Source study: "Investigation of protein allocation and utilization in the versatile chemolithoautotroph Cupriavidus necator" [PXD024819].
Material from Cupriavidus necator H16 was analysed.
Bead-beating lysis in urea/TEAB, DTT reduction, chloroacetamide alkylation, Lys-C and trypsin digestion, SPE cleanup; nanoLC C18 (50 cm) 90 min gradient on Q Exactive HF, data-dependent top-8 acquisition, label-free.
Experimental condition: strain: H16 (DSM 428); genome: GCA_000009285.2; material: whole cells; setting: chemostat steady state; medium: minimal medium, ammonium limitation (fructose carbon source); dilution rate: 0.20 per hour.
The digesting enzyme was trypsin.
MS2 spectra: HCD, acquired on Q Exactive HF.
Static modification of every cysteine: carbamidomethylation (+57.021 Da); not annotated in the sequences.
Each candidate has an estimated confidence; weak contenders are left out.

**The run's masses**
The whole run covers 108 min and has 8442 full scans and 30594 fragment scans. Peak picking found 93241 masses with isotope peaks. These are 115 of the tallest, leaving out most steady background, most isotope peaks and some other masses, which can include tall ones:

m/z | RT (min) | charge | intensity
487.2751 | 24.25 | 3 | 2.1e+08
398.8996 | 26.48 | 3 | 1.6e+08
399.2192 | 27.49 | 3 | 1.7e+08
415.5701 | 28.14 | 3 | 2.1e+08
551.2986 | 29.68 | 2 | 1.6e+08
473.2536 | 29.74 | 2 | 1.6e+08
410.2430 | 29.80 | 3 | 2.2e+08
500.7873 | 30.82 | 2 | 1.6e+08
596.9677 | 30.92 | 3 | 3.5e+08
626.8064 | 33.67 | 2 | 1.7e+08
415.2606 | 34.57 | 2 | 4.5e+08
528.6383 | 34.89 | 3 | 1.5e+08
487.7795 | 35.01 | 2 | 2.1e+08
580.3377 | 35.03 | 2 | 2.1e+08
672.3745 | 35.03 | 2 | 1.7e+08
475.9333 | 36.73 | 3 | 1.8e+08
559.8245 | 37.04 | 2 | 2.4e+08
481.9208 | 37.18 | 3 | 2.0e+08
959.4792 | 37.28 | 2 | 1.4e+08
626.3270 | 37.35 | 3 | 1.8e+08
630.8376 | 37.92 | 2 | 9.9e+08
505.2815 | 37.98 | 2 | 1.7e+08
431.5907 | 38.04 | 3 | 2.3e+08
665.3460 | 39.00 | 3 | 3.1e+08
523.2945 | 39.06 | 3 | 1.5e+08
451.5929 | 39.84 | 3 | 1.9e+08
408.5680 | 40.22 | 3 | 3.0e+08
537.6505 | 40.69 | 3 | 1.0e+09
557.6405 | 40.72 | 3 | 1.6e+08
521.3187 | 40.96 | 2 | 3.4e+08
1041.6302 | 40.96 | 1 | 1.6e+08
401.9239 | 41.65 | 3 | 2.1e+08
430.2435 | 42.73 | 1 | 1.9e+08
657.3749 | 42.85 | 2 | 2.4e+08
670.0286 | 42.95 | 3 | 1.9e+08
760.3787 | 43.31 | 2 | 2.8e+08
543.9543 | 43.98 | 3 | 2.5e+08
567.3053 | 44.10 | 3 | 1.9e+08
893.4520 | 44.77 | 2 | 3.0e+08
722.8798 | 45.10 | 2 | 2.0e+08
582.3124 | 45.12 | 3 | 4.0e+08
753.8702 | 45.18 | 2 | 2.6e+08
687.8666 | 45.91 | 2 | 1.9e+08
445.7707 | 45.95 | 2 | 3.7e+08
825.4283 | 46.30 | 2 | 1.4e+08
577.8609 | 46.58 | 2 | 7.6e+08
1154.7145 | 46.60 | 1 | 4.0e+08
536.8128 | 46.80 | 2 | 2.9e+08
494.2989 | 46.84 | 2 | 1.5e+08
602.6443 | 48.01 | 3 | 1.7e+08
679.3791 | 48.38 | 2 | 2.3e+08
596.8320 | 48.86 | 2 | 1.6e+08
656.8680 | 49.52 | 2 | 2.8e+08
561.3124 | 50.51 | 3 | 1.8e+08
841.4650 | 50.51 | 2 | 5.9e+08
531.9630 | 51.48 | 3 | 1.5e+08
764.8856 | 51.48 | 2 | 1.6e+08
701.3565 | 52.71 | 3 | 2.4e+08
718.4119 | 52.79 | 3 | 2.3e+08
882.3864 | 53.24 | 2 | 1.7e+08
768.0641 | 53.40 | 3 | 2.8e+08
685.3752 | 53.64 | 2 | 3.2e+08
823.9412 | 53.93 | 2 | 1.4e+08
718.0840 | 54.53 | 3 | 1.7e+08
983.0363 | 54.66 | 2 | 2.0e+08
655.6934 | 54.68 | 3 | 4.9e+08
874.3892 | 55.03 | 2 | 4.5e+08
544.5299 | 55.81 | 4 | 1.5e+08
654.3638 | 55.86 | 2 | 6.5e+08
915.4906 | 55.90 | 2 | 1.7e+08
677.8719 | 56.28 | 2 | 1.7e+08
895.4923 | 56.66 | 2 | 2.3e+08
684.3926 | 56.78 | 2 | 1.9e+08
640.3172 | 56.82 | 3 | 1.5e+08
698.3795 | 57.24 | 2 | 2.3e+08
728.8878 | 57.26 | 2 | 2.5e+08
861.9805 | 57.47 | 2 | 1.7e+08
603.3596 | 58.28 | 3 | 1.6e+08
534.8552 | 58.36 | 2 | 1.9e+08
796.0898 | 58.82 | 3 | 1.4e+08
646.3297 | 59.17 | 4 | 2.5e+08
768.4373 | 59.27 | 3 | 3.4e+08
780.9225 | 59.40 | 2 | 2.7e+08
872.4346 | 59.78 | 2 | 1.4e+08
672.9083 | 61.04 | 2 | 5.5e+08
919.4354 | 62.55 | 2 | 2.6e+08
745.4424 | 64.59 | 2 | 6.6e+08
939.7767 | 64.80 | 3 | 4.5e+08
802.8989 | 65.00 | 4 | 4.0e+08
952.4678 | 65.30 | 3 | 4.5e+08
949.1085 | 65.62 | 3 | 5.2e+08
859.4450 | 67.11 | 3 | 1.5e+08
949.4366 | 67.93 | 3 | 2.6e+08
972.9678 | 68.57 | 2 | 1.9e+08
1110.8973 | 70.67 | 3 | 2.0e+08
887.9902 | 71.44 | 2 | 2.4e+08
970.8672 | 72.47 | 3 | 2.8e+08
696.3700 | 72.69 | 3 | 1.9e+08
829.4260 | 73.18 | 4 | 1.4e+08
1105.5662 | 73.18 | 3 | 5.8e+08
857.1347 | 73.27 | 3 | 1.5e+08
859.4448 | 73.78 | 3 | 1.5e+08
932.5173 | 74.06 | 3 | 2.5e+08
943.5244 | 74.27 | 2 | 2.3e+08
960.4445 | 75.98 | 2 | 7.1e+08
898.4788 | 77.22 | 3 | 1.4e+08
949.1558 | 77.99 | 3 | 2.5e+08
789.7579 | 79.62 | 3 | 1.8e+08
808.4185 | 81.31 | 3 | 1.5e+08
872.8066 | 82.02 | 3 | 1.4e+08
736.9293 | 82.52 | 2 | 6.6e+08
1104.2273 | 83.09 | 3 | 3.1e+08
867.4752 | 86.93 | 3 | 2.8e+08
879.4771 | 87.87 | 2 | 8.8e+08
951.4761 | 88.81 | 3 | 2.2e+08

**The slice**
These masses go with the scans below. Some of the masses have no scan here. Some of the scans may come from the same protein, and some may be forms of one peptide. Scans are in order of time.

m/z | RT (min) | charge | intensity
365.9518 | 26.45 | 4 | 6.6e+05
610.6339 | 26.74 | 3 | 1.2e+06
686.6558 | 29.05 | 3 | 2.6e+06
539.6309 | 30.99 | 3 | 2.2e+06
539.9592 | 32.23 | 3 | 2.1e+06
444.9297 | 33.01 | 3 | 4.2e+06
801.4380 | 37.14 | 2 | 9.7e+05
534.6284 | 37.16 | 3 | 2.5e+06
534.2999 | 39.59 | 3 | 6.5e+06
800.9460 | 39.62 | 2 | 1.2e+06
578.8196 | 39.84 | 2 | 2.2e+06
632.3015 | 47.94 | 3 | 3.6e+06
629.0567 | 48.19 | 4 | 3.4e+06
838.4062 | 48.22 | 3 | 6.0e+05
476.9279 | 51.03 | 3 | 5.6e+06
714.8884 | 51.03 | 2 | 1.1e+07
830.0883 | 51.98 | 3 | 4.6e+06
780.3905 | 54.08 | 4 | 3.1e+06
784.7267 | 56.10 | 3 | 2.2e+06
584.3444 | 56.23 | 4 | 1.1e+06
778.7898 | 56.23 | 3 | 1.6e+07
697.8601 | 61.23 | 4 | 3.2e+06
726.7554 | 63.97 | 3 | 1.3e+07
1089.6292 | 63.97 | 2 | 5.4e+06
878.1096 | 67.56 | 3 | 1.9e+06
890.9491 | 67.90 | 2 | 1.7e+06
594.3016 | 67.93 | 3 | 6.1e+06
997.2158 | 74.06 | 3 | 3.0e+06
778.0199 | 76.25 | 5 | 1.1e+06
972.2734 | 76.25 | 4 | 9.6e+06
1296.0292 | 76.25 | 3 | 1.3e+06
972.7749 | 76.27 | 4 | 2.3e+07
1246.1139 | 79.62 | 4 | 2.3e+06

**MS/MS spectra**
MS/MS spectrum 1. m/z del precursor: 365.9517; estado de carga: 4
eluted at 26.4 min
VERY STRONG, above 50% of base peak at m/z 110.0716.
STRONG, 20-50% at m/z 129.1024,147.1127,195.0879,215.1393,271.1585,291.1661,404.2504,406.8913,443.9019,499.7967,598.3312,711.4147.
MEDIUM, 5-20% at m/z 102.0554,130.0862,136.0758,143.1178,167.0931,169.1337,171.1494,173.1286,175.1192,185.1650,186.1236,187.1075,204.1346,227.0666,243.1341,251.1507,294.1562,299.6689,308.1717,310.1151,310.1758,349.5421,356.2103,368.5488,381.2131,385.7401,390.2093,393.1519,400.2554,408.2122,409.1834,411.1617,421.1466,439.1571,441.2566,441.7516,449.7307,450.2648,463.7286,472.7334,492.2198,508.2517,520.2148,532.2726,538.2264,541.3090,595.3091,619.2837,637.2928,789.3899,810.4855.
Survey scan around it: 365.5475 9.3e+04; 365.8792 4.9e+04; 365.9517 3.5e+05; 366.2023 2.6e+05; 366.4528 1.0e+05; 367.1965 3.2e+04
Assignments: [(147.1127, "y1"), (204.1346, "y2"), (291.1661, "y3"), (404.2504, "y4"), (541.3090, "y5"), (271.1585, "y5^2"), (598.3312, "y6"), (299.6689, "y6^2"), (711.4147, "y7"), (356.2103, "y7^2"), (810.4855, "y8"), (349.5421, "y10^3"), (368.5488, "y11^3"), (406.8913, "y12^3"), (243.1341, "b2"), (129.1024, "y1-H2O"), (130.0862, "y1-NH3"), (186.1236, "y2-H2O"), (187.1075, "y2-NH3"), (215.1393, "a2"), (167.0931, "internal GH-CO"), (195.0879, "internal GH"), (251.1507, "internal HI"), (294.1562, "internal GHV"), (308.1717, "internal LGH"), (310.1151, "internal N[+0.9840]GH"), (409.1834, "internal N[+0.9840]GHV"), (439.1571, "internal EN[+0.9840]GH"), (102.0554, "imm. E"), (110.0716, "imm. H")]
Leading candidate: LEN[+0.9840]GHVVLGHISGK
How sure: 90%
Other possibilities: none found

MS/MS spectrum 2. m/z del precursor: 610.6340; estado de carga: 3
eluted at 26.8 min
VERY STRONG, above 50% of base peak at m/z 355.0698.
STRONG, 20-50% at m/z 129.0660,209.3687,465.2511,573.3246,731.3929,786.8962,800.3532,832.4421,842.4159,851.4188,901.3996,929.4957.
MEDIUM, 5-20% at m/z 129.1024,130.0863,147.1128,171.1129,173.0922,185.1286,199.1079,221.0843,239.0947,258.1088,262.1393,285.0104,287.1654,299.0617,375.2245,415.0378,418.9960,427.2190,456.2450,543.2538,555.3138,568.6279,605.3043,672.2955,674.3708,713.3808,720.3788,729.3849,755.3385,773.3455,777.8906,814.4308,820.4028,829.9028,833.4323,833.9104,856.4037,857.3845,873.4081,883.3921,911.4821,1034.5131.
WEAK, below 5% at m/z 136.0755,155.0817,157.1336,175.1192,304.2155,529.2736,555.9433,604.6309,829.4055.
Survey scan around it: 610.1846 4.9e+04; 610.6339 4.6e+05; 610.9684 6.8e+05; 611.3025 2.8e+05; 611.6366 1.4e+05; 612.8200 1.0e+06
Assignments: [(147.1128, "y1"), (262.1393, "y2"), (375.2245, "y3"), (573.3246, "y5"), (287.1654, "y5^2"), (674.3708, "y6"), (731.3929, "y7"), (832.4421, "y8"), (929.4957, "y9"), (465.2511, "y9^2"), (729.3849, "y14^2"), (786.8962, "y15^2"), (851.4188, "y16^2"), (129.0660, "b2"), (258.1088, "b3"), (800.3532, "b8"), (901.3996, "b9"), (129.1024, "y1-H2O"), (130.0863, "y1-NH3"), (555.3138, "y5-H2O"), (713.3808, "y7-H2O"), (814.4308, "y8-H2O"), (911.4821, "y9-H2O"), (456.2450, "y9-H2O^2"), (720.3788, "y14-H2O^2"), (777.8906, "y15-H2O^2"), (842.4159, "y16-H2O^2"), (883.3921, "b9-H2O"), (873.4081, "a9"), (604.6309, "prec-H2O^3"), (171.1129, "internal TP-CO"), (199.1079, "internal TP"), (427.2190, "internal PTLD")]
Leading candidate: GAEDGRVDTPTGTPTLDK
How sure: 99%
Other possibilities: none found

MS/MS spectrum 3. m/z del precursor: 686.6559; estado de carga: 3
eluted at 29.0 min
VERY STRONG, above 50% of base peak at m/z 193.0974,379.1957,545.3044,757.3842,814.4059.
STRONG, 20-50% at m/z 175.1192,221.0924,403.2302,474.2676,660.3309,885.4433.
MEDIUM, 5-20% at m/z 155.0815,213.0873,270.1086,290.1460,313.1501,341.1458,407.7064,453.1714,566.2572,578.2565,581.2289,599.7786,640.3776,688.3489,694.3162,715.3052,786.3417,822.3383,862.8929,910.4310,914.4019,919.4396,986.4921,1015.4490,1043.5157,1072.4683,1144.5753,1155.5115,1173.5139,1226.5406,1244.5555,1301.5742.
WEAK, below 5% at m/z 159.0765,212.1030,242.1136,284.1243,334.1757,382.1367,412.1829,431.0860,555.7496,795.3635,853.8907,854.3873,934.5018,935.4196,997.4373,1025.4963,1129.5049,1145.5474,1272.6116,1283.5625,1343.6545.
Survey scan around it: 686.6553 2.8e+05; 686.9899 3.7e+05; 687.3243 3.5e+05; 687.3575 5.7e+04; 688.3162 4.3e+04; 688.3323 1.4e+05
Assignments: [(175.1192, "y1"), (290.1460, "y2"), (403.2302, "y3"), (474.2676, "y4"), (545.3044, "y5"), (660.3309, "y6"), (757.3842, "y7"), (379.1957, "y7^2"), (814.4059, "y8"), (407.7064, "y8^2"), (885.4433, "y9"), (986.4921, "y10"), (1043.5157, "y11"), (1272.6116, "y13"), (1343.6545, "y14"), (862.8929, "y17^2"), (919.4396, "y18^2"), (221.0924, "b2"), (334.1757, "b3"), (715.3052, "b6"), (786.3417, "b7"), (914.4019, "b8"), (1015.4490, "b9"), (1072.4683, "b10"), (1173.5139, "b11"), (1244.5555, "b12"), (1301.5742, "b13"), (1025.4963, "y11-H2O"), (853.8907, "y17-H2O^2"), (854.3873, "y17-NH3^2"), (910.4310, "y18-H2O^2"), (997.4373, "b9-H2O"), (1155.5115, "b11-H2O"), (1226.5406, "b12-H2O"), (1283.5625, "b13-H2O"), (193.0974, "a2"), (155.0815, "internal GP"), (159.0765, "internal TG"), (213.0873, "internal PD"), (270.1086, "internal GPD"), (284.1243, "internal PDA"), (341.1458, "internal AGPD"), (382.1367, "internal DEH"), (453.1714, "internal DEHA")]
Leading candidate: GYIDEHAQTGTAGPDAAIDR
How sure: 99%
Other possibilities: none found

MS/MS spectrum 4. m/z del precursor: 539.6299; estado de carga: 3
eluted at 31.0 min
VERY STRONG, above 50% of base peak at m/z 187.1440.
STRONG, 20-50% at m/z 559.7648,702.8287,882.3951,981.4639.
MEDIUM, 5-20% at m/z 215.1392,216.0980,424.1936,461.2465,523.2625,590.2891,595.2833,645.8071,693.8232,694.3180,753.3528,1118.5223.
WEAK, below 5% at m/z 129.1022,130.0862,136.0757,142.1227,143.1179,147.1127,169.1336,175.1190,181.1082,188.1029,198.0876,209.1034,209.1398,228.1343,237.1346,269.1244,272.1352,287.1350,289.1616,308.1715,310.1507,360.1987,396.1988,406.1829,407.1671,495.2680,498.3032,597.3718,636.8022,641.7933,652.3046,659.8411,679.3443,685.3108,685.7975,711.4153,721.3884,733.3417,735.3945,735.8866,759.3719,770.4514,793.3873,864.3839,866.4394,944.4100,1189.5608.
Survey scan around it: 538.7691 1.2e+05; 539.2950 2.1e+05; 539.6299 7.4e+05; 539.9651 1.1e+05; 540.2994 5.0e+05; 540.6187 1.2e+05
Assignments: [(147.1127, "y1"), (679.3443, "y7"), (793.3873, "y8"), (498.3032, "b4"), (597.3718, "b5"), (711.4153, "b6"), (735.8866, "b14^2"), (129.1022, "y1-H2O"), (130.0862, "y1-NH3")]
Leading candidate: RLVEVNINSM[+15.9949]VAGAK
How sure: 90%
Other possibilities: none found

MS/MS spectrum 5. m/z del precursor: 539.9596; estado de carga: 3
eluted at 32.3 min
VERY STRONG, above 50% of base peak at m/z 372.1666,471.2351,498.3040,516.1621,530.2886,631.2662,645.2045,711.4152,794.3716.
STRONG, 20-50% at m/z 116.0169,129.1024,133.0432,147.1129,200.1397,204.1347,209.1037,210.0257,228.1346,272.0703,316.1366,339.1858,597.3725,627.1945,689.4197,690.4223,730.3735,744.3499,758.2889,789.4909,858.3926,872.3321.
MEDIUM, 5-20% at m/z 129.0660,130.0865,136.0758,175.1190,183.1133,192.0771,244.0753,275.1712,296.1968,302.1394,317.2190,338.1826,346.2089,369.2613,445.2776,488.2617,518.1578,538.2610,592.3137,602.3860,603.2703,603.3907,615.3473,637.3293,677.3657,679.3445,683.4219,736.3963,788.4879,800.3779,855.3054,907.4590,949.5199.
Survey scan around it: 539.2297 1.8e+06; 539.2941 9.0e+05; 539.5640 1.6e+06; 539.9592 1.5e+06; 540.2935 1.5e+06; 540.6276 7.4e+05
Against scan 4, this peptide measures about 0.99 Da heavier. The peaks in common include scan 4's b4, b5, b6, y1 and y7. Moved by the same mass: scan 4's y8 to 794.3716.
Assignments: [(147.1129, "y1"), (275.1712, "y3"), (346.2089, "y4"), (445.2776, "y5"), (592.3137, "y6"), (679.3445, "y7"), (794.3716, "y8"), (907.4590, "y9"), (369.2613, "b3"), (498.3040, "b4"), (597.3725, "b5"), (711.4152, "b6"), (129.1024, "y1-H2O"), (130.0865, "y1-NH3"), (200.1397, "y2-H2O"), (615.3473, "y7-CH4SO"), (730.3735, "y8-CH4SO"), (683.4219, "a6"), (228.1346, "internal VAG")]
Leading candidate: RLVEVNIN[+0.9840]SM[+15.9949]VAGAK
How sure: 99%
Other possibilities: none found

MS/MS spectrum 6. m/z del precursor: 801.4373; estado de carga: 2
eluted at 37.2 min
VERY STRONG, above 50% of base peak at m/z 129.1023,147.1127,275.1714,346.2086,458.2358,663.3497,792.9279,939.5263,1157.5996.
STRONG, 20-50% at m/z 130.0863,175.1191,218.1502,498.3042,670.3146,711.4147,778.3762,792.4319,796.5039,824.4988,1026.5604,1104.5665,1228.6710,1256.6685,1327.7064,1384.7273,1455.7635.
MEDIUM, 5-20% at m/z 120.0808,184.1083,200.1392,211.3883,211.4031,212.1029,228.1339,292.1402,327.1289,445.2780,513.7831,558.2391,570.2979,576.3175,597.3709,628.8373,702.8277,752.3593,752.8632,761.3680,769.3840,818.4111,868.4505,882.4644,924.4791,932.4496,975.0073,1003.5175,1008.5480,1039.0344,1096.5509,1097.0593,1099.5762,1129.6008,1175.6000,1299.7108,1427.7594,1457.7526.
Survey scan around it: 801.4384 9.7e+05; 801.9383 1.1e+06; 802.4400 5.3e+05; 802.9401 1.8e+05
Compared with scan 5, this peptide measures about 16.00 Da lighter. The peaks in common include that scan's b4, b5, b6, y1, y3, y4 and y5. Shifted by that mass: that scan's y6 to 576.3175, y7 to 663.3497, y8 to 778.3762.
Assignments: [(147.1127, "y1"), (218.1502, "y2"), (275.1714, "y3"), (346.2086, "y4"), (445.2780, "y5"), (576.3175, "y6"), (663.3497, "y7"), (778.3762, "y8"), (1104.5665, "y11"), (498.3042, "b4"), (597.3709, "b5"), (711.4147, "b6"), (824.4988, "b7"), (939.5263, "b8"), (1026.5604, "b9"), (513.7831, "b9^2"), (1157.5996, "b10"), (1256.6685, "b11"), (628.8373, "b11^2"), (1327.7064, "b12"), (1384.7273, "b13"), (1455.7635, "b14"), (129.1023, "y1-H2O"), (130.0863, "y1-NH3"), (200.1392, "y2-H2O"), (1427.7594, "y14-H2O"), (1008.5480, "b9-H2O"), (570.2979, "b10-H2O^2"), (796.5039, "a7"), (1129.6008, "a10"), (1228.6710, "a11"), (1299.7108, "a12"), (792.4319, "prec-H2O^2"), (792.9279, "prec-NH3^2"), (228.1339, "internal NI")]
Leading candidate: RLVEVNIN[+0.9840]SMVAGAK
How sure: 99%
Other possibilities: none found

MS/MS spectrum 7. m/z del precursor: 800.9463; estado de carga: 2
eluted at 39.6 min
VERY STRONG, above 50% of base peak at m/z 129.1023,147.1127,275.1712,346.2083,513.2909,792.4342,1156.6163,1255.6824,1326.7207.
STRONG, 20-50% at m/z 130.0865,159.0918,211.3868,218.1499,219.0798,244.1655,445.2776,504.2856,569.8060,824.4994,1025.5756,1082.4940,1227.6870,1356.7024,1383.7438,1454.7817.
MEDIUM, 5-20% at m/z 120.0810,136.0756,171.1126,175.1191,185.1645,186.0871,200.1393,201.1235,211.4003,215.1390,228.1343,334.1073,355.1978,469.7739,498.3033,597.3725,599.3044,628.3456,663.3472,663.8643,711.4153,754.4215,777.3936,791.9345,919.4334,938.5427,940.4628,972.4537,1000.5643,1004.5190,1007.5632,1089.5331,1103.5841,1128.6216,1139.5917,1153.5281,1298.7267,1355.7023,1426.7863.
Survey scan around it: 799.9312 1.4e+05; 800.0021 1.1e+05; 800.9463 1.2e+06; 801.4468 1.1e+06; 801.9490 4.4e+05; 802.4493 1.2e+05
Compared with scan 6, the neutral mass is about 0.98 Da lighter. Shared peaks include that scan's b6, b7, y1, y2, y3, y4, y5 and y7. Moved by the same mass, divided by the ion's charge: that scan's b8 to 938.5427, b9 to 1025.5756, b9^2 to 513.2909, b10 to 1156.6163, b11 to 1255.6824.
Assignments: [(147.1127, "y1"), (218.1499, "y2"), (275.1712, "y3"), (346.2083, "y4"), (445.2776, "y5"), (663.3472, "y7"), (777.3936, "y8"), (1004.5190, "y10"), (1103.5841, "y11"), (498.3033, "b4"), (597.3725, "b5"), (711.4153, "b6"), (824.4994, "b7"), (938.5427, "b8"), (469.7739, "b8^2"), (1025.5756, "b9"), (513.2909, "b9^2"), (1156.6163, "b10"), (1255.6824, "b11"), (628.3456, "b11^2"), (1326.7207, "b12"), (663.8643, "b12^2"), (1383.7438, "b13"), (1454.7817, "b14"), (129.1023, "y1-H2O"), (130.0865, "y1-NH3"), (200.1393, "y2-H2O"), (201.1235, "y2-NH3"), (1007.5632, "b9-H2O"), (504.2856, "b9-H2O^2"), (1139.5917, "b10-NH3"), (569.8060, "b10-H2O^2"), (1128.6216, "a10"), (1227.6870, "a11"), (1298.7267, "a12"), (1426.7863, "a14"), (791.9345, "prec-H2O^2"), (792.4342, "prec-NH3^2"), (171.1126, "internal VA"), (219.0798, "internal SM"), (228.1343, "internal NI")]
Leading candidate: RLVEVNINSMVAGAK
How sure: 99%
Other possibilities: none found

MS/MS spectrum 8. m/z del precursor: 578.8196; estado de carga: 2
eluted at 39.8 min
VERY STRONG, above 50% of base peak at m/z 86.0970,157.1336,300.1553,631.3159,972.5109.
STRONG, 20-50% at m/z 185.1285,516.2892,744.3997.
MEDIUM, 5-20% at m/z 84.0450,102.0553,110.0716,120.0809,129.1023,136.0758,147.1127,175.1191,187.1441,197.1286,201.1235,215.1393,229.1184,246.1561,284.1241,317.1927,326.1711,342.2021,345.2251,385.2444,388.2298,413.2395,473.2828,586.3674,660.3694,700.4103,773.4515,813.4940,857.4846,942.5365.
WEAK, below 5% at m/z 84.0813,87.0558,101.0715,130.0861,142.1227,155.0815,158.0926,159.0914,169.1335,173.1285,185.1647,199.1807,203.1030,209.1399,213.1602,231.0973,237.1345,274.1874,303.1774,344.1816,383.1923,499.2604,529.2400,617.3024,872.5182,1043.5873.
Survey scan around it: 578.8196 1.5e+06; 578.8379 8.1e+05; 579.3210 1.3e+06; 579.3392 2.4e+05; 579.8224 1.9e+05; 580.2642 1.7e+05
Assignments: [(175.1191, "y1"), (246.1561, "y2"), (317.1927, "y3"), (388.2298, "y4"), (516.2892, "y5"), (631.3159, "y6"), (744.3997, "y7"), (857.4846, "y8"), (972.5109, "y9"), (185.1285, "b2"), (300.1553, "b3"), (413.2395, "b4"), (158.0926, "y1-NH3"), (499.2604, "y5-NH3"), (157.1336, "a2"), (385.2444, "a4"), (201.1235, "internal ID-CO"), (229.1184, "internal ID"), (342.2021, "internal IDL"), (84.0450, "imm. Q-NH3"), (86.0970, "imm. L/I"), (101.0715, "imm. Q")]
Leading candidate: AIDLIDQAAAR
How sure: 99%
Other possibilities: none found
Probably mixed in: LTELNLQAVR, charge 2, m/z 578.84; its peaks: b2 215.1393, y2 274.1874, b3 344.1816, y3 345.2251, y4 473.2828, y5 586.3674, y6 700.4103, y7 813.4940, y8 942.5365, y9 1043.5873

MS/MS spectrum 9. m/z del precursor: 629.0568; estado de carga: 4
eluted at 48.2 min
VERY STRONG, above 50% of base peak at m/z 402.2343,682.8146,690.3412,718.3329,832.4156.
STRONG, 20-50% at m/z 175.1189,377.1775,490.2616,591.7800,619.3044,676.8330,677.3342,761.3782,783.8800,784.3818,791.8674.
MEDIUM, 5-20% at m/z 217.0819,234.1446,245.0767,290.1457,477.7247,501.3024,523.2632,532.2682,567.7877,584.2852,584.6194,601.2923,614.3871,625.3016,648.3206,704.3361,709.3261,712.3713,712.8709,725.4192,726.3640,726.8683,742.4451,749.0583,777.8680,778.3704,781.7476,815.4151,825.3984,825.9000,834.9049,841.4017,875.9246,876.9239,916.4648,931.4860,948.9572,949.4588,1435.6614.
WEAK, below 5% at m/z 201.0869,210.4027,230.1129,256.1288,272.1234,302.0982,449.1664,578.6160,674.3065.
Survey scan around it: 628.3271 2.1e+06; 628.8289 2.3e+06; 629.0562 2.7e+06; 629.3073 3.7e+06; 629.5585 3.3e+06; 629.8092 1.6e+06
Assignments: [(175.1189, "y1"), (290.1457, "y2"), (377.1775, "y3"), (490.2616, "y4"), (619.3044, "y5"), (690.3412, "y6"), (761.3782, "y7"), (832.4156, "y8"), (931.4860, "y9"), (815.4151, "b7"), (916.4648, "b8"), (532.2682, "b9^2"), (567.7877, "b10^2"), (625.3016, "b11^2"), (682.8146, "b12^2"), (1435.6614, "b13"), (718.3329, "b13^2"), (791.8674, "b14^2"), (841.4017, "b15^2"), (876.9239, "b16^2"), (601.2923, "y5-H2O"), (523.2632, "b9-H2O^2"), (674.3065, "b12-NH3^2"), (709.3261, "b13-H2O^2"), (201.0869, "internal EA"), (272.1234, "internal AAE"), (302.0982, "internal ADD"), (449.1664, "internal FADD")]
Leading candidate: LEAHHQVTFADDAFVAAAELSDR
How sure: 99%
Other possibilities: none found

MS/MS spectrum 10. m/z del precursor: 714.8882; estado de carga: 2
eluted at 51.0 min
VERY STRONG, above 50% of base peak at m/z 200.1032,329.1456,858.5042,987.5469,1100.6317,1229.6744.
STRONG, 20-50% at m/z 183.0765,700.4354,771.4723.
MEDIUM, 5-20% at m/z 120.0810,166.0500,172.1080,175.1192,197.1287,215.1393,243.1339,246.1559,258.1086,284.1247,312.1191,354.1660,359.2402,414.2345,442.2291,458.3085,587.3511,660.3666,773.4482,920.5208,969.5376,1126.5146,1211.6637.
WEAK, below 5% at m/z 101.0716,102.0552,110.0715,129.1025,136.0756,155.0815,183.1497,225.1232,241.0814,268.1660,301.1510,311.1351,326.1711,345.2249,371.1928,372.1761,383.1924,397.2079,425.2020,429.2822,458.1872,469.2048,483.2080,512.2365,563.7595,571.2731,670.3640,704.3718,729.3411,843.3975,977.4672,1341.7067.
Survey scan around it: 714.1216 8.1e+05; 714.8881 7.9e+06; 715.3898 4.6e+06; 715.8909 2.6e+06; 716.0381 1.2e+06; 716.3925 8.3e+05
Assignments: [(175.1192, "y1"), (246.1559, "y2"), (359.2402, "y3"), (458.3085, "y4"), (587.3511, "y5"), (700.4354, "y6"), (771.4723, "y7"), (858.5042, "y8"), (987.5469, "y9"), (1100.6317, "y10"), (1229.6744, "y11"), (200.1032, "b2"), (329.1456, "b3"), (442.2291, "b4"), (571.2731, "b5"), (729.3411, "b7"), (969.5376, "y9-H2O"), (1211.6637, "y11-H2O"), (670.3640, "y12-H2O^2"), (183.0765, "b2-NH3"), (311.1351, "b3-H2O"), (312.1191, "b3-NH3"), (425.2020, "b4-NH3"), (172.1080, "a2"), (301.1510, "a3"), (414.2345, "a4"), (215.1393, "internal EI-CO"), (225.1232, "internal EI-H2O"), (243.1339, "internal EI"), (258.1086, "internal QE"), (354.1660, "internal EIE-H2O"), (371.1928, "internal QEI"), (372.1761, "internal EIE"), (101.0716, "imm. Q"), (102.0552, "imm. E")]
Leading candidate: AQEIESAIEVLAR
How sure: 99%
Other possibilities: none found

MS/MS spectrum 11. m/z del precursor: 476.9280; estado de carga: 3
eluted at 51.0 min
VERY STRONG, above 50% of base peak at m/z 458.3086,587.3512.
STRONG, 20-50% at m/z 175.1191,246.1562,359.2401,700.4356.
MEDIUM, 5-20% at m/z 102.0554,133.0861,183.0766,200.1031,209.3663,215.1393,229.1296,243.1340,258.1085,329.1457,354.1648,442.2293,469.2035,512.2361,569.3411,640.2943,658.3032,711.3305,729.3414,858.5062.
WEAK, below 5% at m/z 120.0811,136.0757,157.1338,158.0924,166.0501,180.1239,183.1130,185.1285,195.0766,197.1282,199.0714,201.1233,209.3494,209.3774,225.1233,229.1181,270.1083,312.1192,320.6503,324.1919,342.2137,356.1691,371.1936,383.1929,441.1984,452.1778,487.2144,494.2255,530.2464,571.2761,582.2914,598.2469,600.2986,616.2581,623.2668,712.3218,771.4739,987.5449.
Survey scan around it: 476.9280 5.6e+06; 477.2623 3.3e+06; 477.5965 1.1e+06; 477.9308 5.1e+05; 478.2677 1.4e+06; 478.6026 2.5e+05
Same neutral mass as scan 10, in a different charge state and at about the same time. Shared peaks include that scan's y2, y3, y4, y5, y6, y7, y8 and y9.
Assignments: [(175.1191, "y1"), (246.1562, "y2"), (359.2401, "y3"), (180.1239, "y3^2"), (458.3086, "y4"), (587.3512, "y5"), (700.4356, "y6"), (771.4739, "y7"), (858.5062, "y8"), (987.5449, "y9"), (200.1031, "b2"), (329.1457, "b3"), (442.2293, "b4"), (571.2761, "b5"), (658.3032, "b6"), (729.3414, "b7"), (158.0924, "y1-NH3"), (229.1296, "y2-NH3"), (342.2137, "y3-NH3"), (569.3411, "y5-H2O"), (183.0766, "b2-NH3"), (312.1192, "b3-NH3"), (640.2943, "b6-H2O"), (711.3305, "b7-H2O"), (712.3218, "b7-NH3"), (157.1338, "internal AI-CO"), (185.1285, "internal AI"), (201.1233, "internal EV-CO"), (215.1393, "internal EI-CO"), (225.1233, "internal EI-H2O"), (229.1181, "internal EV"), (243.1340, "internal EI"), (258.1085, "internal QE"), (371.1936, "internal QEI"), (102.0554, "imm. E")]
Leading candidate: AQEIESAIEVLAR
How sure: 99%
Other possibilities: none found

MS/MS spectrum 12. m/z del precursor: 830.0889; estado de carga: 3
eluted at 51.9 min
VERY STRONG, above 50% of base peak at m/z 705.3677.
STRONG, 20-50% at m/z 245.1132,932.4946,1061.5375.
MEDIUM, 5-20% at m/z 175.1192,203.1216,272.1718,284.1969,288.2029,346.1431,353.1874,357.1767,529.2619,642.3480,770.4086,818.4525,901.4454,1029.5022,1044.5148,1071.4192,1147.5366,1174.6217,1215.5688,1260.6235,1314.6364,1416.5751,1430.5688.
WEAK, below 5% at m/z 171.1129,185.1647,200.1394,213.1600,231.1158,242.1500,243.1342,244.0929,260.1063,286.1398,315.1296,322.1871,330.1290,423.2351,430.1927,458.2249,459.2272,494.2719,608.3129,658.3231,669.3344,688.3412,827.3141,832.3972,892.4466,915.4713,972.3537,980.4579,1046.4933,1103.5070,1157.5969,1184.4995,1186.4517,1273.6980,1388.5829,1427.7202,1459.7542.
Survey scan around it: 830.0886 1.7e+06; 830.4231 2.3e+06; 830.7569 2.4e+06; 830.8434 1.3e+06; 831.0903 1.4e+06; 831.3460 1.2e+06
Assignments: [(175.1192, "y1"), (322.1871, "y2"), (423.2351, "y3"), (494.2719, "y4"), (608.3129, "y5"), (705.3677, "y6"), (353.1874, "y6^2"), (818.4525, "y7"), (932.4946, "y8"), (1061.5375, "y9"), (1174.6217, "y10"), (1273.6980, "y11"), (1459.7542, "y13"), (200.1394, "b2"), (430.1927, "b4"), (529.2619, "b5"), (642.3480, "b6"), (770.4086, "b7"), (901.4454, "b8"), (1029.5022, "b9"), (1215.5688, "b11"), (1314.6364, "b12"), (1427.7202, "b13"), (892.4466, "b16^2"), (688.3412, "y6-NH3"), (915.4713, "y8-NH3"), (1044.5148, "y9-NH3"), (1157.5969, "y10-NH3"), (185.1647, "internal VI-CO"), (213.1600, "internal VI"), (242.1500, "internal IQ"), (243.1342, "internal LE"), (244.0929, "internal EN"), (260.1063, "internal QM"), (286.1398, "internal GEV"), (315.1296, "internal QGE"), (330.1290, "internal DDV"), (357.1767, "internal LEN"), (458.2249, "internal KDDV")]
Leading candidate: AKDDVIQMQGEVLENLPNATFR
How sure: 99%
Other possibilities: none found
Probably mixed in: VMDMLVEDHWCPE, charge 2, m/z 830.84; its peaks: b2 231.1158, y2 245.1132, b3 346.1431, y7 972.3537, y8 1071.4192, y9 1184.4995, b11 1416.5751, y11 1430.5688

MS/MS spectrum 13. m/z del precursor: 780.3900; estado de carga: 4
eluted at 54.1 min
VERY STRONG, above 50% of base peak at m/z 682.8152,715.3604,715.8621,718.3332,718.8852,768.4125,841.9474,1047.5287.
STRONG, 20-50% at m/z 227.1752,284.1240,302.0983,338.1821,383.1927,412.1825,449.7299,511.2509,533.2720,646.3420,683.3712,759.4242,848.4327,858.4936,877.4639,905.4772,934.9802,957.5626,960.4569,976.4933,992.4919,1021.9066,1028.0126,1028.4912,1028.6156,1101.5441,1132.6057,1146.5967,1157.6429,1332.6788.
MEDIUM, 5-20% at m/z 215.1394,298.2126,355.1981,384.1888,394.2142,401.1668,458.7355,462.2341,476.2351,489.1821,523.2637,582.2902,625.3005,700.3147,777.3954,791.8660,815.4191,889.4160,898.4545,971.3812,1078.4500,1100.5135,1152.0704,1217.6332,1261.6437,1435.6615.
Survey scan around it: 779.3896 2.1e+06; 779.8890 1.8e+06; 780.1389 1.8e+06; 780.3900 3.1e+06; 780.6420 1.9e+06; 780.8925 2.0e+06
Assignments: [(718.8852, "y13^2"), (768.4125, "y14^2"), (841.9474, "y15^2"), (877.4639, "y16^2"), (934.9802, "y17^2"), (992.4919, "y18^2"), (1028.0126, "y19^2"), (1101.5441, "y20^2"), (1152.0704, "y21^2"), (815.4191, "b7"), (458.7355, "b8^2"), (625.3005, "b11^2"), (682.8152, "b12^2"), (1435.6615, "b13"), (718.3332, "b13^2"), (791.8660, "b14^2"), (898.4545, "b8-H2O"), (449.7299, "b8-H2O^2"), (523.2637, "b9-H2O^2"), (215.1394, "a2"), (302.0983, "internal ADD")]
Leading candidate: LEAHHQVTFADDAFVAAAELSDRYITAR at M+1
How sure: 90%
Other possibilities: none found

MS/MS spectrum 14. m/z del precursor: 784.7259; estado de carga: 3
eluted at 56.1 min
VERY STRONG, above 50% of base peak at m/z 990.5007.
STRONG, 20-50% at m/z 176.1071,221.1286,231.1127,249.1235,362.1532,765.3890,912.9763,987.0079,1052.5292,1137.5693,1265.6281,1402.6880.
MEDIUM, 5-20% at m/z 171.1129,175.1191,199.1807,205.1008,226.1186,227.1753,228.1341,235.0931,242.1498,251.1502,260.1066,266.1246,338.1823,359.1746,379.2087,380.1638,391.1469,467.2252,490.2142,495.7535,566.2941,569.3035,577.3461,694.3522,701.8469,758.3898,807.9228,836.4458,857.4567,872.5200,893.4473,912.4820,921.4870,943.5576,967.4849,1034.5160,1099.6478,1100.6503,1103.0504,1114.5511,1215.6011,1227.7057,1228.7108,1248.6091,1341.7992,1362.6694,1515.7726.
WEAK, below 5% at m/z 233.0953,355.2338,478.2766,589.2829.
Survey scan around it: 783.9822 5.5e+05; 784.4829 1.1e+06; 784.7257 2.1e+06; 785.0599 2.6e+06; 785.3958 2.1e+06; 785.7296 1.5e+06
Assignments: [(175.1191, "y1"), (338.1823, "y2"), (467.2252, "y3"), (566.2941, "y4"), (694.3522, "y5"), (765.3890, "y6"), (893.4473, "y7"), (990.5007, "y8"), (495.7535, "y8^2"), (1137.5693, "y9"), (1265.6281, "y10"), (1402.6880, "y11"), (701.8469, "y11^2"), (1515.7726, "y12"), (758.3898, "y12^2"), (807.9228, "y13^2"), (857.4567, "y14^2"), (921.4870, "y15^2"), (987.0079, "y16^2"), (1052.5292, "y17^2"), (1103.0504, "y18^2"), (249.1235, "b2"), (380.1638, "b3"), (1215.6011, "b10"), (1362.6694, "b11"), (1248.6091, "y10-NH3"), (912.4820, "y15-H2O^2"), (912.9763, "y15-NH3^2"), (231.1127, "b2-H2O"), (362.1532, "b3-H2O"), (221.1286, "a2"), (205.1008, "internal TM-CO"), (226.1186, "internal PQ"), (228.1341, "internal QV"), (233.0953, "internal TM"), (251.1502, "internal LH"), (260.1066, "internal MQ"), (266.1246, "internal HQ"), (359.1746, "internal MQV"), (379.2087, "internal LHQ"), (391.1469, "internal MMQ"), (478.2766, "internal VLHQ"), (490.2142, "internal MMQV")]
Leading candidate: FTMMQVVLHQFPQAQVEYR
How sure: 99%
Other possibilities: none found

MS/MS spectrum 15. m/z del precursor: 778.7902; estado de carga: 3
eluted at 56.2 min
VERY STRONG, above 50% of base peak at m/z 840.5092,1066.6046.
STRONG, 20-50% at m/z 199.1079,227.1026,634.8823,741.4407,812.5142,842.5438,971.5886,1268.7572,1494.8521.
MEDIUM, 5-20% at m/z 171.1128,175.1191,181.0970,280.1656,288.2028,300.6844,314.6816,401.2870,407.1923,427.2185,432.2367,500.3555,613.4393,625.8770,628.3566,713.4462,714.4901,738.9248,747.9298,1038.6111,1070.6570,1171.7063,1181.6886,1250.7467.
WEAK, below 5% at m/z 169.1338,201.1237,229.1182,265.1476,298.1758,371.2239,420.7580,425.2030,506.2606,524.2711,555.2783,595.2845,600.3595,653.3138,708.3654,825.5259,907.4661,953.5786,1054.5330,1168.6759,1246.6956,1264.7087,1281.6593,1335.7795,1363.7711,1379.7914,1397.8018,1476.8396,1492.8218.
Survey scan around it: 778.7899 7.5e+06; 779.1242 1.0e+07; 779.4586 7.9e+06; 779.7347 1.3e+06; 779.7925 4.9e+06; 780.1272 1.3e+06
Assignments: [(175.1191, "y1"), (288.2028, "y2"), (401.2870, "y3"), (500.3555, "y4"), (613.4393, "y5"), (714.4901, "y6"), (842.5438, "y7"), (971.5886, "y8"), (1070.6570, "y9"), (1171.7063, "y10"), (1268.7572, "y11"), (634.8823, "y11^2"), (1397.8018, "y12"), (1494.8521, "y13"), (747.9298, "y13^2"), (432.2367, "b3"), (265.1476, "b4^2"), (628.3566, "b5"), (314.6816, "b5^2"), (741.4407, "b6"), (371.2239, "b6^2"), (840.5092, "b7"), (420.7580, "b7^2"), (1066.6046, "b9"), (1264.7087, "b11"), (1363.7711, "b12"), (1492.8218, "b13"), (825.5259, "y7-NH3"), (953.5786, "y8-H2O"), (1250.7467, "y11-H2O"), (625.8770, "y11-H2O^2"), (1379.7914, "y12-H2O"), (1476.8396, "y13-H2O"), (738.9248, "y13-H2O^2"), (1246.6956, "b11-H2O"), (600.3595, "a5"), (713.4462, "a6"), (812.5142, "a7"), (1038.6111, "a9"), (1335.7795, "a12"), (171.1128, "internal PT-CO"), (181.0970, "internal PT-H2O"), (199.1079, "internal PT"), (201.1237, "internal TV"), (227.1026, "internal PE"), (229.1182, "internal VE"), (280.1656, "internal PTV-H2O"), (298.1758, "internal PTV"), (425.2030, "internal PEPT"), (427.2185, "internal EPTV"), (524.2711, "internal PEPTV"), (555.2783, "internal PTVEQ"), (653.3138, "internal PEPTVE")]
Leading candidate: RFQPVLVPEPTVEQTIVILR
How sure: 99%
Other possibilities: none found
Probably mixed in: AGFQAIHLSEINFQALYEQR, charge 3, m/z 779.07; its peaks: y4 595.2845, y5 708.3654, y7 907.4661, b10 1054.5330, b12 1281.6593

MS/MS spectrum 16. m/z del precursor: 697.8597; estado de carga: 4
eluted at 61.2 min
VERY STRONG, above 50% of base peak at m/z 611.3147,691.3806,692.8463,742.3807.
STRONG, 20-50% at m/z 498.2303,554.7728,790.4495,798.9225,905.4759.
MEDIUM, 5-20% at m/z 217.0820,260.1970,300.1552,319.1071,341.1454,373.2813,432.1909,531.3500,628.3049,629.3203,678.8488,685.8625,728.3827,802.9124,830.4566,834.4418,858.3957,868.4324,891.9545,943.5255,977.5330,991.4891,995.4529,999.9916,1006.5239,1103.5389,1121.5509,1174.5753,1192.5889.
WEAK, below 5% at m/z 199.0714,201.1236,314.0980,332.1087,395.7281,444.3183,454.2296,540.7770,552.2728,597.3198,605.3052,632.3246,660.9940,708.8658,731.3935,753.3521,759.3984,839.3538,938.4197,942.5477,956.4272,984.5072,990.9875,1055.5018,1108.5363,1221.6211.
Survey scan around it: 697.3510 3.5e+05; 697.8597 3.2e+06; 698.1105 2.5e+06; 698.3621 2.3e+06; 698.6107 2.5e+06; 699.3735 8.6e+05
Assignments: [(260.1970, "y2"), (373.2813, "y3"), (444.3183, "y4"), (531.3500, "y5"), (691.3806, "y6"), (790.4495, "y7"), (395.7281, "y7^2"), (905.4759, "y8"), (1006.5239, "y9"), (1121.5509, "y10"), (1192.5889, "y11"), (628.3049, "b5"), (858.3957, "b7"), (995.4529, "b8"), (498.2303, "b8^2"), (1108.5363, "b9"), (554.7728, "b9^2"), (1221.6211, "b10"), (611.3147, "b10^2"), (692.8463, "b11^2"), (742.3807, "b12^2"), (798.9225, "b13^2"), (834.4418, "b14^2"), (891.9545, "b15^2"), (999.9916, "b17^2"), (1103.5389, "y10-H2O"), (552.2728, "y10-H2O^2"), (1174.5753, "y11-H2O"), (990.9875, "b17-H2O^2"), (199.0714, "internal DT-H2O"), (217.0820, "internal DT"), (300.1552, "internal LAD"), (314.0980, "internal DTD-H2O"), (319.1071, "internal CSA"), (332.1087, "internal DTD"), (432.1909, "internal CSAL"), (991.4891, "b17-H2O^2 isotope")]
Leading candidate: RNELDTEHLLYVLADTDVCSALLK
How sure: 99%
Other possibilities: none found

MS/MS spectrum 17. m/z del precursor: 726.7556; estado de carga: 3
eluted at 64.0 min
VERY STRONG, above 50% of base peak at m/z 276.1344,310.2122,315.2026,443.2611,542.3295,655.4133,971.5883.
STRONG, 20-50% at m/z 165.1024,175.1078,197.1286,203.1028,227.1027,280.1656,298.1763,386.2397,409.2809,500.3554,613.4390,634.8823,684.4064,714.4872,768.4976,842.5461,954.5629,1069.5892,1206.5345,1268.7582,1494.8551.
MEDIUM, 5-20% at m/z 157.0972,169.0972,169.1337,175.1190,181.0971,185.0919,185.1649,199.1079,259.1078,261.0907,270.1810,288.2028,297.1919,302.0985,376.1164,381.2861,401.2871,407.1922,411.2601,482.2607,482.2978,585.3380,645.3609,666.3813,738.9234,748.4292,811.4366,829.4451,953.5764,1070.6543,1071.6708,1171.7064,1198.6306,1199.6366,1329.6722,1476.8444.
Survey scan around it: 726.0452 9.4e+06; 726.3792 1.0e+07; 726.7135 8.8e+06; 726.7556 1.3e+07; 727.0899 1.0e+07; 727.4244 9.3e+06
Relative to scan 15, the neutral mass is about 156.10 Da lighter. Recurring here: scan 15's y6, y7, y8, y9, y10, y11, y11^2 and y13. Shifted by that mass: that scan's b3 to 276.1344 (b2 here), b6 to 585.3380 (b5 here), b7 to 684.4064 (b6 here).
Assignments: [(175.1190, "y1"), (288.2028, "y2"), (401.2871, "y3"), (500.3554, "y4"), (613.4390, "y5"), (714.4872, "y6"), (842.5461, "y7"), (971.5883, "y8"), (1070.6543, "y9"), (1171.7064, "y10"), (1268.7582, "y11"), (634.8823, "y11^2"), (1494.8551, "y13"), (276.1344, "b2"), (585.3380, "b5"), (684.4064, "b6"), (953.5764, "y8-H2O"), (954.5629, "y8-NH3"), (1476.8444, "y13-H2O"), (738.9234, "y13-H2O^2"), (259.1078, "b2-NH3"), (280.1656, "internal PTV-H2O"), (298.1763, "internal PTV"), (310.2122, "internal PVL"), (409.2809, "internal PVLV")]
Leading candidate: FQPVLVPEPTVEQTIVILR
How sure: 99%
Other possibilities: none found
Probably mixed in: TTPSIIAYMEDGEILVGAPAK, charge 3, m/z 726.04; its peaks: b2 203.1028, y3 315.2026, y4 386.2397, y5 443.2611, y6 542.3295, y7 655.4133, y8 768.4976, y11 1069.5892, y12 1198.6306, y13 1329.6722

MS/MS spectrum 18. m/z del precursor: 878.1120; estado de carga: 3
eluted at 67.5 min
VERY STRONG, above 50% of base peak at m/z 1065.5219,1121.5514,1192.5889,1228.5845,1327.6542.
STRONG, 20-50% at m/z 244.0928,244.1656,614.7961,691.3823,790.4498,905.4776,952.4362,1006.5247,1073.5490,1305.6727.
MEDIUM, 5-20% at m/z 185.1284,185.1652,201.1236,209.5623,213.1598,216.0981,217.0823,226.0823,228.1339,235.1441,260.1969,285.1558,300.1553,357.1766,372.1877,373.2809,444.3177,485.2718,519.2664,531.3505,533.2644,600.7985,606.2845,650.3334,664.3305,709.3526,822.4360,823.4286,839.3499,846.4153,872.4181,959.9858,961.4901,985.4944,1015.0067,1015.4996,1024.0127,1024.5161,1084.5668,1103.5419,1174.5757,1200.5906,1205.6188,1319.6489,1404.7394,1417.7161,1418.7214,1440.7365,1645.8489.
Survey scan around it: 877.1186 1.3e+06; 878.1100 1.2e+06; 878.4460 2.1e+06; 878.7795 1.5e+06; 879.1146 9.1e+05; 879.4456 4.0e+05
Compared with scan 16, this peptide measures about 156.10 Da lighter. Shared peaks include that scan's y4, y5, y6, y7, y8, y9, y10 and y11. Shifted by that mass, divided by the ion's charge: that scan's b8 to 839.3499 (b7 here), b9 to 952.4362 (b8 here), b10 to 1065.5219 (b9 here), b10^2 to 533.2644 (b9^2 here), b11^2 to 614.7961 (b10^2 here).
Assignments: [(260.1969, "y2"), (373.2809, "y3"), (444.3177, "y4"), (531.3505, "y5"), (691.3823, "y6"), (790.4498, "y7"), (905.4776, "y8"), (1006.5247, "y9"), (1121.5514, "y10"), (1192.5889, "y11"), (1305.6727, "y12"), (1404.7394, "y13"), (244.0928, "b2"), (357.1766, "b3"), (839.3499, "b7"), (952.4362, "b8"), (1065.5219, "b9"), (533.2644, "b9^2"), (1228.5845, "b10"), (614.7961, "b10^2"), (1327.6542, "b11"), (664.3305, "b11^2"), (1440.7365, "b12"), (1103.5419, "y10-H2O"), (1174.5757, "y11-H2O"), (226.0823, "b2-H2O"), (606.2845, "b10-NH3^2"), (216.0981, "a2"), (1200.5906, "a10"), (185.1284, "internal LA"), (185.1652, "internal VL-CO"), (213.1598, "internal VL"), (217.0823, "internal DT"), (300.1553, "internal LAD")]
Leading candidate: NELDTEHLLYVLADTDVCSALLK
How sure: 99%
Other possibilities: none found
Probably mixed in: SIGNIVQCIGAVVDIEFPRDAMPK, charge 3, m/z 877.12; its peaks: b2 201.1236, y2 244.1656, b4 372.1877, b5 485.2718, y8 961.4901, y12 1417.7161

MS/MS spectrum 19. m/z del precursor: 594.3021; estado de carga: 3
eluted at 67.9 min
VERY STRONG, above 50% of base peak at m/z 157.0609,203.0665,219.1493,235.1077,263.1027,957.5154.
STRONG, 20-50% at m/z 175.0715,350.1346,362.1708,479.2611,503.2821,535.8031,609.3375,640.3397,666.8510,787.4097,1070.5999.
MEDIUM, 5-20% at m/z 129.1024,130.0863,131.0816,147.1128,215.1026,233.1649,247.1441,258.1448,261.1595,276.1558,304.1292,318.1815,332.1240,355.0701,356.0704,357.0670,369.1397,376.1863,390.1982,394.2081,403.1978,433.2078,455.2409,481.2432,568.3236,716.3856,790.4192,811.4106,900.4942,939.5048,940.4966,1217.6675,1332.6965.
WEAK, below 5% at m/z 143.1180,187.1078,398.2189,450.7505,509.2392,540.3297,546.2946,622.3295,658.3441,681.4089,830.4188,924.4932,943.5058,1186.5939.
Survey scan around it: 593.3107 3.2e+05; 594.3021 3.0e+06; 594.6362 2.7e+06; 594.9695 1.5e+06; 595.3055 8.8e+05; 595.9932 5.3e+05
Assignments: [(147.1128, "y1"), (276.1558, "y2"), (390.1982, "y3"), (503.2821, "y4"), (640.3397, "y5"), (787.4097, "y6"), (394.2081, "y6^2"), (900.4942, "y7"), (450.7505, "y7^2"), (957.5154, "y8"), (479.2611, "y8^2"), (1070.5999, "y9"), (535.8031, "y9^2"), (1217.6675, "y10"), (609.3375, "y10^2"), (1332.6965, "y11"), (666.8510, "y11^2"), (716.3856, "y12^2"), (203.0665, "b2"), (350.1346, "b3"), (129.1024, "y1-H2O"), (130.0863, "y1-NH3"), (258.1448, "y2-H2O"), (622.3295, "y5-H2O"), (939.5048, "y8-H2O"), (940.4966, "y8-NH3"), (658.3441, "y11-NH3^2"), (332.1240, "b3-H2O"), (175.0715, "a2"), (187.1078, "internal VD-CO"), (215.1026, "internal VD"), (219.1493, "internal FV-CO"), (233.1649, "internal FL-CO"), (235.1077, "internal DF-CO"), (247.1441, "internal FV"), (261.1595, "internal FL"), (263.1027, "internal DF"), (318.1815, "internal FLG"), (362.1708, "internal DFV"), (376.1863, "internal DFL"), (398.2189, "internal LFH"), (433.2078, "internal DFLG"), (455.2409, "internal GLFH"), (509.2392, "internal FVDF")]
Leading candidate: SDFVDFLGLFHLNEK
How sure: 99%
Other possibilities: none found

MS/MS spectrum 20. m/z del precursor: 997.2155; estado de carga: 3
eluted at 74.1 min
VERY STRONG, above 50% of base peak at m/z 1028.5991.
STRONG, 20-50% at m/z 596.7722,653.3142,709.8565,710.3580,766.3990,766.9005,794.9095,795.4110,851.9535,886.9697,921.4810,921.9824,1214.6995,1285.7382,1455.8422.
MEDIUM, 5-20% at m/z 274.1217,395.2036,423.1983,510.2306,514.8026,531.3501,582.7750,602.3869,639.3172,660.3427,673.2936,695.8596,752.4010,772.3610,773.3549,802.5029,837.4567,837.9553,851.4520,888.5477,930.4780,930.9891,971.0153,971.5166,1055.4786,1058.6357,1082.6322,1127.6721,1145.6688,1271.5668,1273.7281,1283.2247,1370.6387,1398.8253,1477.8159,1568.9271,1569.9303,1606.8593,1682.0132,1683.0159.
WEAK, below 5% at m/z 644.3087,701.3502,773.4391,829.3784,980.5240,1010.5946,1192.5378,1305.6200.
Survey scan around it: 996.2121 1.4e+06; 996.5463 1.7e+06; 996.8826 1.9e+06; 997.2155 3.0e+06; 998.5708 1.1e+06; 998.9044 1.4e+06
Assignments: [(531.3501, "y5"), (602.3869, "y6"), (802.5029, "y8"), (1028.5991, "y10"), (514.8026, "y10^2"), (1127.6721, "y11"), (1214.6995, "y12"), (1285.7382, "y13"), (1398.8253, "y14"), (1455.8422, "y15"), (1568.9271, "y16"), (1682.0132, "y17"), (423.1983, "b4"), (510.2306, "b5"), (673.2936, "b6"), (772.3610, "b7"), (829.3784, "b8"), (1055.4786, "b10"), (1192.5378, "b11"), (596.7722, "b11^2"), (1305.6200, "b12"), (653.3142, "b12^2"), (709.8565, "b13^2"), (766.3990, "b14^2"), (794.9095, "b15^2"), (851.4520, "b16^2"), (886.9697, "b17^2"), (930.4780, "b18^2"), (1010.5946, "y10-H2O"), (644.3087, "b12-H2O^2"), (921.4810, "b18-H2O^2"), (971.0153, "b19-H2O^2"), (395.2036, "a4"), (710.3580, "b13^2 isotope"), (766.9005, "b14^2 isotope"), (795.4110, "b15^2 isotope"), (851.9535, "b16^2 isotope"), (921.9824, "b18-H2O^2 isotope"), (971.5166, "b19-H2O^2 isotope"), (1569.9303, "y16 isotope"), (1683.0159, "y17 isotope")]
Leading candidate: DLGHSYVGPEHLLIGLASVPESIAGTLLK at M+3
How sure: 99%
Other possibilities: none found

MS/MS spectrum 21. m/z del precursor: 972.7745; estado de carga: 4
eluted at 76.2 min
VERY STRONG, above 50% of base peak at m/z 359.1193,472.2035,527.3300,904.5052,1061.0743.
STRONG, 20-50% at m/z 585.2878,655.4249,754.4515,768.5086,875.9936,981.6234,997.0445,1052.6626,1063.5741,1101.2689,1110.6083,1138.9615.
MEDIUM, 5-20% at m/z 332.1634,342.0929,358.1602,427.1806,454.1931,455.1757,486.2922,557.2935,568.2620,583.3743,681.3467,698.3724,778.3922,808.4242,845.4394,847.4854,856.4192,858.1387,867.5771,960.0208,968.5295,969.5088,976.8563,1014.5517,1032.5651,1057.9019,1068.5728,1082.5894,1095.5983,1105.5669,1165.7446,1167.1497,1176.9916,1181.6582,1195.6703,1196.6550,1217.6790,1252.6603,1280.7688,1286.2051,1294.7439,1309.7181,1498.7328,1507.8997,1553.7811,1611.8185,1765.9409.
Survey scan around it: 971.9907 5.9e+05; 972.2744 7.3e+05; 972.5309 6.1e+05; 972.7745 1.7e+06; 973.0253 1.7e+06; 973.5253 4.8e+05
Assignments: [(527.3300, "y5"), (655.4249, "y6"), (768.5086, "y7"), (867.5771, "y8"), (981.6234, "y9"), (1052.6626, "y10"), (1165.7446, "y11"), (583.3743, "y11^2"), (1280.7688, "y12"), (1507.8997, "y15"), (754.4515, "y15^2"), (847.4854, "y17^2"), (875.9936, "y18^2"), (904.5052, "y19^2"), (968.5295, "y20^2"), (997.0445, "y21^2"), (1032.5651, "y22^2"), (1061.0743, "y23^2"), (1110.6083, "y24^2"), (1167.1497, "y25^2"), (1217.6790, "y26^2"), (1286.2051, "y27^2"), (976.8563, "y30^3"), (1014.5517, "y31^3"), (1063.5741, "y32^3"), (1101.2689, "y33^3"), (1138.9615, "y34^3"), (359.1193, "b3"), (472.2035, "b4"), (585.2878, "b5"), (698.3724, "b6"), (845.4394, "b7"), (1553.7811, "b13"), (1765.9409, "b15"), (960.0208, "y20-NH3^2"), (342.0929, "b3-NH3"), (454.1931, "b4-H2O"), (455.1757, "b4-NH3"), (568.2620, "b5-NH3"), (681.3467, "b6-NH3"), (557.2935, "a5"), (358.1602, "internal DEL")]
Leading candidate: NDELILFIDELHTIVGAGQGGGEGGLDIANVLKPALAR at M+2
How sure: 99%
Other possibilities: none found

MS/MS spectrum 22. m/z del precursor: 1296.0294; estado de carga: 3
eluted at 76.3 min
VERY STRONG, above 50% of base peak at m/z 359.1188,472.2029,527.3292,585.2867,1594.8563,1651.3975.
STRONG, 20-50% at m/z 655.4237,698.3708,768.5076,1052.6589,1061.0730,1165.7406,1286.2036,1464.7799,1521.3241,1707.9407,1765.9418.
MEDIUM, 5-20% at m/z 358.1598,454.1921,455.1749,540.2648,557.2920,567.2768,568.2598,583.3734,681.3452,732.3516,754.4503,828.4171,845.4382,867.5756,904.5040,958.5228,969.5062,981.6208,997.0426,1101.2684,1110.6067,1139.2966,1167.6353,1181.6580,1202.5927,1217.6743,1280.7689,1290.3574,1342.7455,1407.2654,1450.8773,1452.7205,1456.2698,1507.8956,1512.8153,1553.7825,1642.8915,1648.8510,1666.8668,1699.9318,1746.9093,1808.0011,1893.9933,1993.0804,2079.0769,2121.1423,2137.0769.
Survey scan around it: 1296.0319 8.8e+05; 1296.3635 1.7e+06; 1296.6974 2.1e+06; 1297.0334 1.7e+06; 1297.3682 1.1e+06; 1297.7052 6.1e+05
Assignments: [(527.3292, "y5"), (655.4237, "y6"), (768.5076, "y7"), (867.5756, "y8"), (981.6208, "y9"), (1052.6589, "y10"), (1165.7406, "y11"), (583.3734, "y11^2"), (1280.7689, "y12"), (1450.8773, "y14"), (1507.8956, "y15"), (754.4503, "y15^2"), (1808.0011, "y19"), (904.5040, "y19^2"), (1993.0804, "y21"), (997.0426, "y21^2"), (2121.1423, "y23"), (1061.0730, "y23^2"), (1110.6067, "y24^2"), (1217.6743, "y26^2"), (1286.2036, "y27^2"), (1342.7455, "y28^2"), (1407.2654, "y29^2"), (1464.7799, "y30^2"), (1521.3241, "y31^2"), (1594.8563, "y32^2"), (1651.3975, "y33^2"), (1707.9407, "y34^2"), (359.1188, "b3"), (472.2029, "b4"), (585.2867, "b5"), (698.3708, "b6"), (845.4382, "b7"), (958.5228, "b8"), (1202.5927, "b10"), (1553.7825, "b13"), (1666.8668, "b14"), (1765.9418, "b15"), (1893.9933, "b17"), (2079.0769, "b19"), (1456.2698, "y30-NH3^2"), (1512.8153, "y31-NH3^2"), (1642.8915, "y33-NH3^2"), (454.1921, "b4-H2O"), (455.1749, "b4-NH3"), (567.2768, "b5-H2O"), (568.2598, "b5-NH3"), (681.3452, "b6-NH3"), (828.4171, "b7-NH3"), (1648.8510, "b14-H2O"), (557.2920, "a5"), (1290.3574, "prec-NH3^3"), (358.1598, "internal DEL")]
Leading candidate: NDELILFIDELHTIVGAGQGGGEGGLDIANVLKPALAR
How sure: 99%
Other possibilities: none found

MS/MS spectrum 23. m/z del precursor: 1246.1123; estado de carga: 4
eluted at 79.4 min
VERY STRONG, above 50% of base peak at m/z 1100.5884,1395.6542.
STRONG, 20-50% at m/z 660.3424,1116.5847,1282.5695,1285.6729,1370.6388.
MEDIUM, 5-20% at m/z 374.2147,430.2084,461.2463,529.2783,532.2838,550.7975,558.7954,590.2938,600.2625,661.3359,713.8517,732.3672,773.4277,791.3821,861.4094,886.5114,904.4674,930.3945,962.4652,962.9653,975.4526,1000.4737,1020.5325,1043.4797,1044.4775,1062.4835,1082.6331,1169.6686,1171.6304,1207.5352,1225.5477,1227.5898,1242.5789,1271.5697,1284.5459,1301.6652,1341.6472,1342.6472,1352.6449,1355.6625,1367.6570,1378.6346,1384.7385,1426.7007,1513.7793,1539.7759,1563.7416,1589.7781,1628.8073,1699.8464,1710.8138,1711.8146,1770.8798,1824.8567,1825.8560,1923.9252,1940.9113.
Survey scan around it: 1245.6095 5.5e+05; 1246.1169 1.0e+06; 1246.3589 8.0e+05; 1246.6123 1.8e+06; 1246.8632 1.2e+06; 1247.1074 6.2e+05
Assignments: no assignments
Leading candidate: unassigned

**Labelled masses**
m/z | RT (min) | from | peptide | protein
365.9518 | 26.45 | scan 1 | LEN[+0.9840]GHVVLGHISGK | infA2
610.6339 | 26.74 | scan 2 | GAEDGRVDTPTGTPTLDK | clpC2
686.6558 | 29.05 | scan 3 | GYIDEHAQTGTAGPDAAIDR | clpC2
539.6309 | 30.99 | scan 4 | RLVEVNINSM[+15.9949]VAGAK | clpC2
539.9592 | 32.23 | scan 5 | RLVEVNIN[+0.9840]SM[+15.9949]VAGAK | clpC2
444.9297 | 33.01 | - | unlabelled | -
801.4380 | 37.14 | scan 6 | RLVEVNIN[+0.9840]SMVAGAK | clpC2
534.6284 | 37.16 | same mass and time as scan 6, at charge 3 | RLVEVNIN[+0.9840]SMVAGAK | clpC2
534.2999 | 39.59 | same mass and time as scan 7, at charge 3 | RLVEVNINSMVAGAK | clpC2
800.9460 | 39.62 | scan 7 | RLVEVNINSMVAGAK | clpC2
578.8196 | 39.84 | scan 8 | AIDLIDQAAAR | clpC2
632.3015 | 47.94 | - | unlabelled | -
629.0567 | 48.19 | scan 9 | LEAHHQVTFADDAFVAAAELSDR | clpC2
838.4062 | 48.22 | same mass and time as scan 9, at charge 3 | LEAHHQVTFADDAFVAAAELSDR | clpC2
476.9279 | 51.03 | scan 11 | AQEIESAIEVLAR | clpC2
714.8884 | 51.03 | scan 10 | AQEIESAIEVLAR | clpC2
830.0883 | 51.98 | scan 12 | AKDDVIQMQGEVLENLPNATFR | infA2
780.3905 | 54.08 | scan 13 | LEAHHQVTFADDAFVAAAELSDRYITAR at M+1 | clpC2
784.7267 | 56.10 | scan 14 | FTMMQVVLHQFPQAQVEYR | pncB
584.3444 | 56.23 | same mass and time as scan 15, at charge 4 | RFQPVLVPEPTVEQTIVILR | clpC2
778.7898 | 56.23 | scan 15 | RFQPVLVPEPTVEQTIVILR | clpC2
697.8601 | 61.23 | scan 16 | RNELDTEHLLYVLADTDVCSALLK | clpC2
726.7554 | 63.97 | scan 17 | FQPVLVPEPTVEQTIVILR | clpC2
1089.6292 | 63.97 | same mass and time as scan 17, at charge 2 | FQPVLVPEPTVEQTIVILR | clpC2
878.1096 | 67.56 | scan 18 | NELDTEHLLYVLADTDVCSALLK | clpC2
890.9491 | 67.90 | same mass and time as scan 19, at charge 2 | SDFVDFLGLFHLNEK | pncB
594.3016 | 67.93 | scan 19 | SDFVDFLGLFHLNEK | pncB
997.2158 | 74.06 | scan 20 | DLGHSYVGPEHLLIGLASVPESIAGTLLK at M+3 | clpC2
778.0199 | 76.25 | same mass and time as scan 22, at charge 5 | NDELILFIDELHTIVGAGQGGGEGGLDIANVLKPALAR | clpC2
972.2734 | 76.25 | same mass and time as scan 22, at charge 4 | NDELILFIDELHTIVGAGQGGGEGGLDIANVLKPALAR | clpC2
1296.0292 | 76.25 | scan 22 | NDELILFIDELHTIVGAGQGGGEGGLDIANVLKPALAR | clpC2
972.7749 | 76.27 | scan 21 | NDELILFIDELHTIVGAGQGGGEGGLDIANVLKPALAR at M+2 | clpC2
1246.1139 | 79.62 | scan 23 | unlabelled | -

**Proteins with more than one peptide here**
- Scans 1 and 12: 2 peptides of Translation initiation factor IF-1 2 (infA2, Q0K640). These scans cover residues 2-23 and 26-39 of its 72 residues.
- Scans 2, 3, 4, 5, 6, 7, 8, 9, 10, 11, 13, 15, 16, 17, 18, 20, 21 and 22: 13 peptides of ATP-dependent Clp protease ATP-binding subunit (clpC2, Q0K1F3). These scans cover residues 111-134, 145-164, 184-212, 232-249, 270-282, 322-336, 356-393, 420-439, 445-472 and 478-488 of its 924 residues.
- Scans 14 and 19: 2 peptides of Nicotinate phosphoribosyltransferase (pncB, Q0K8J9). These scans cover residues 14-32 and 77-91 of its 392 residues.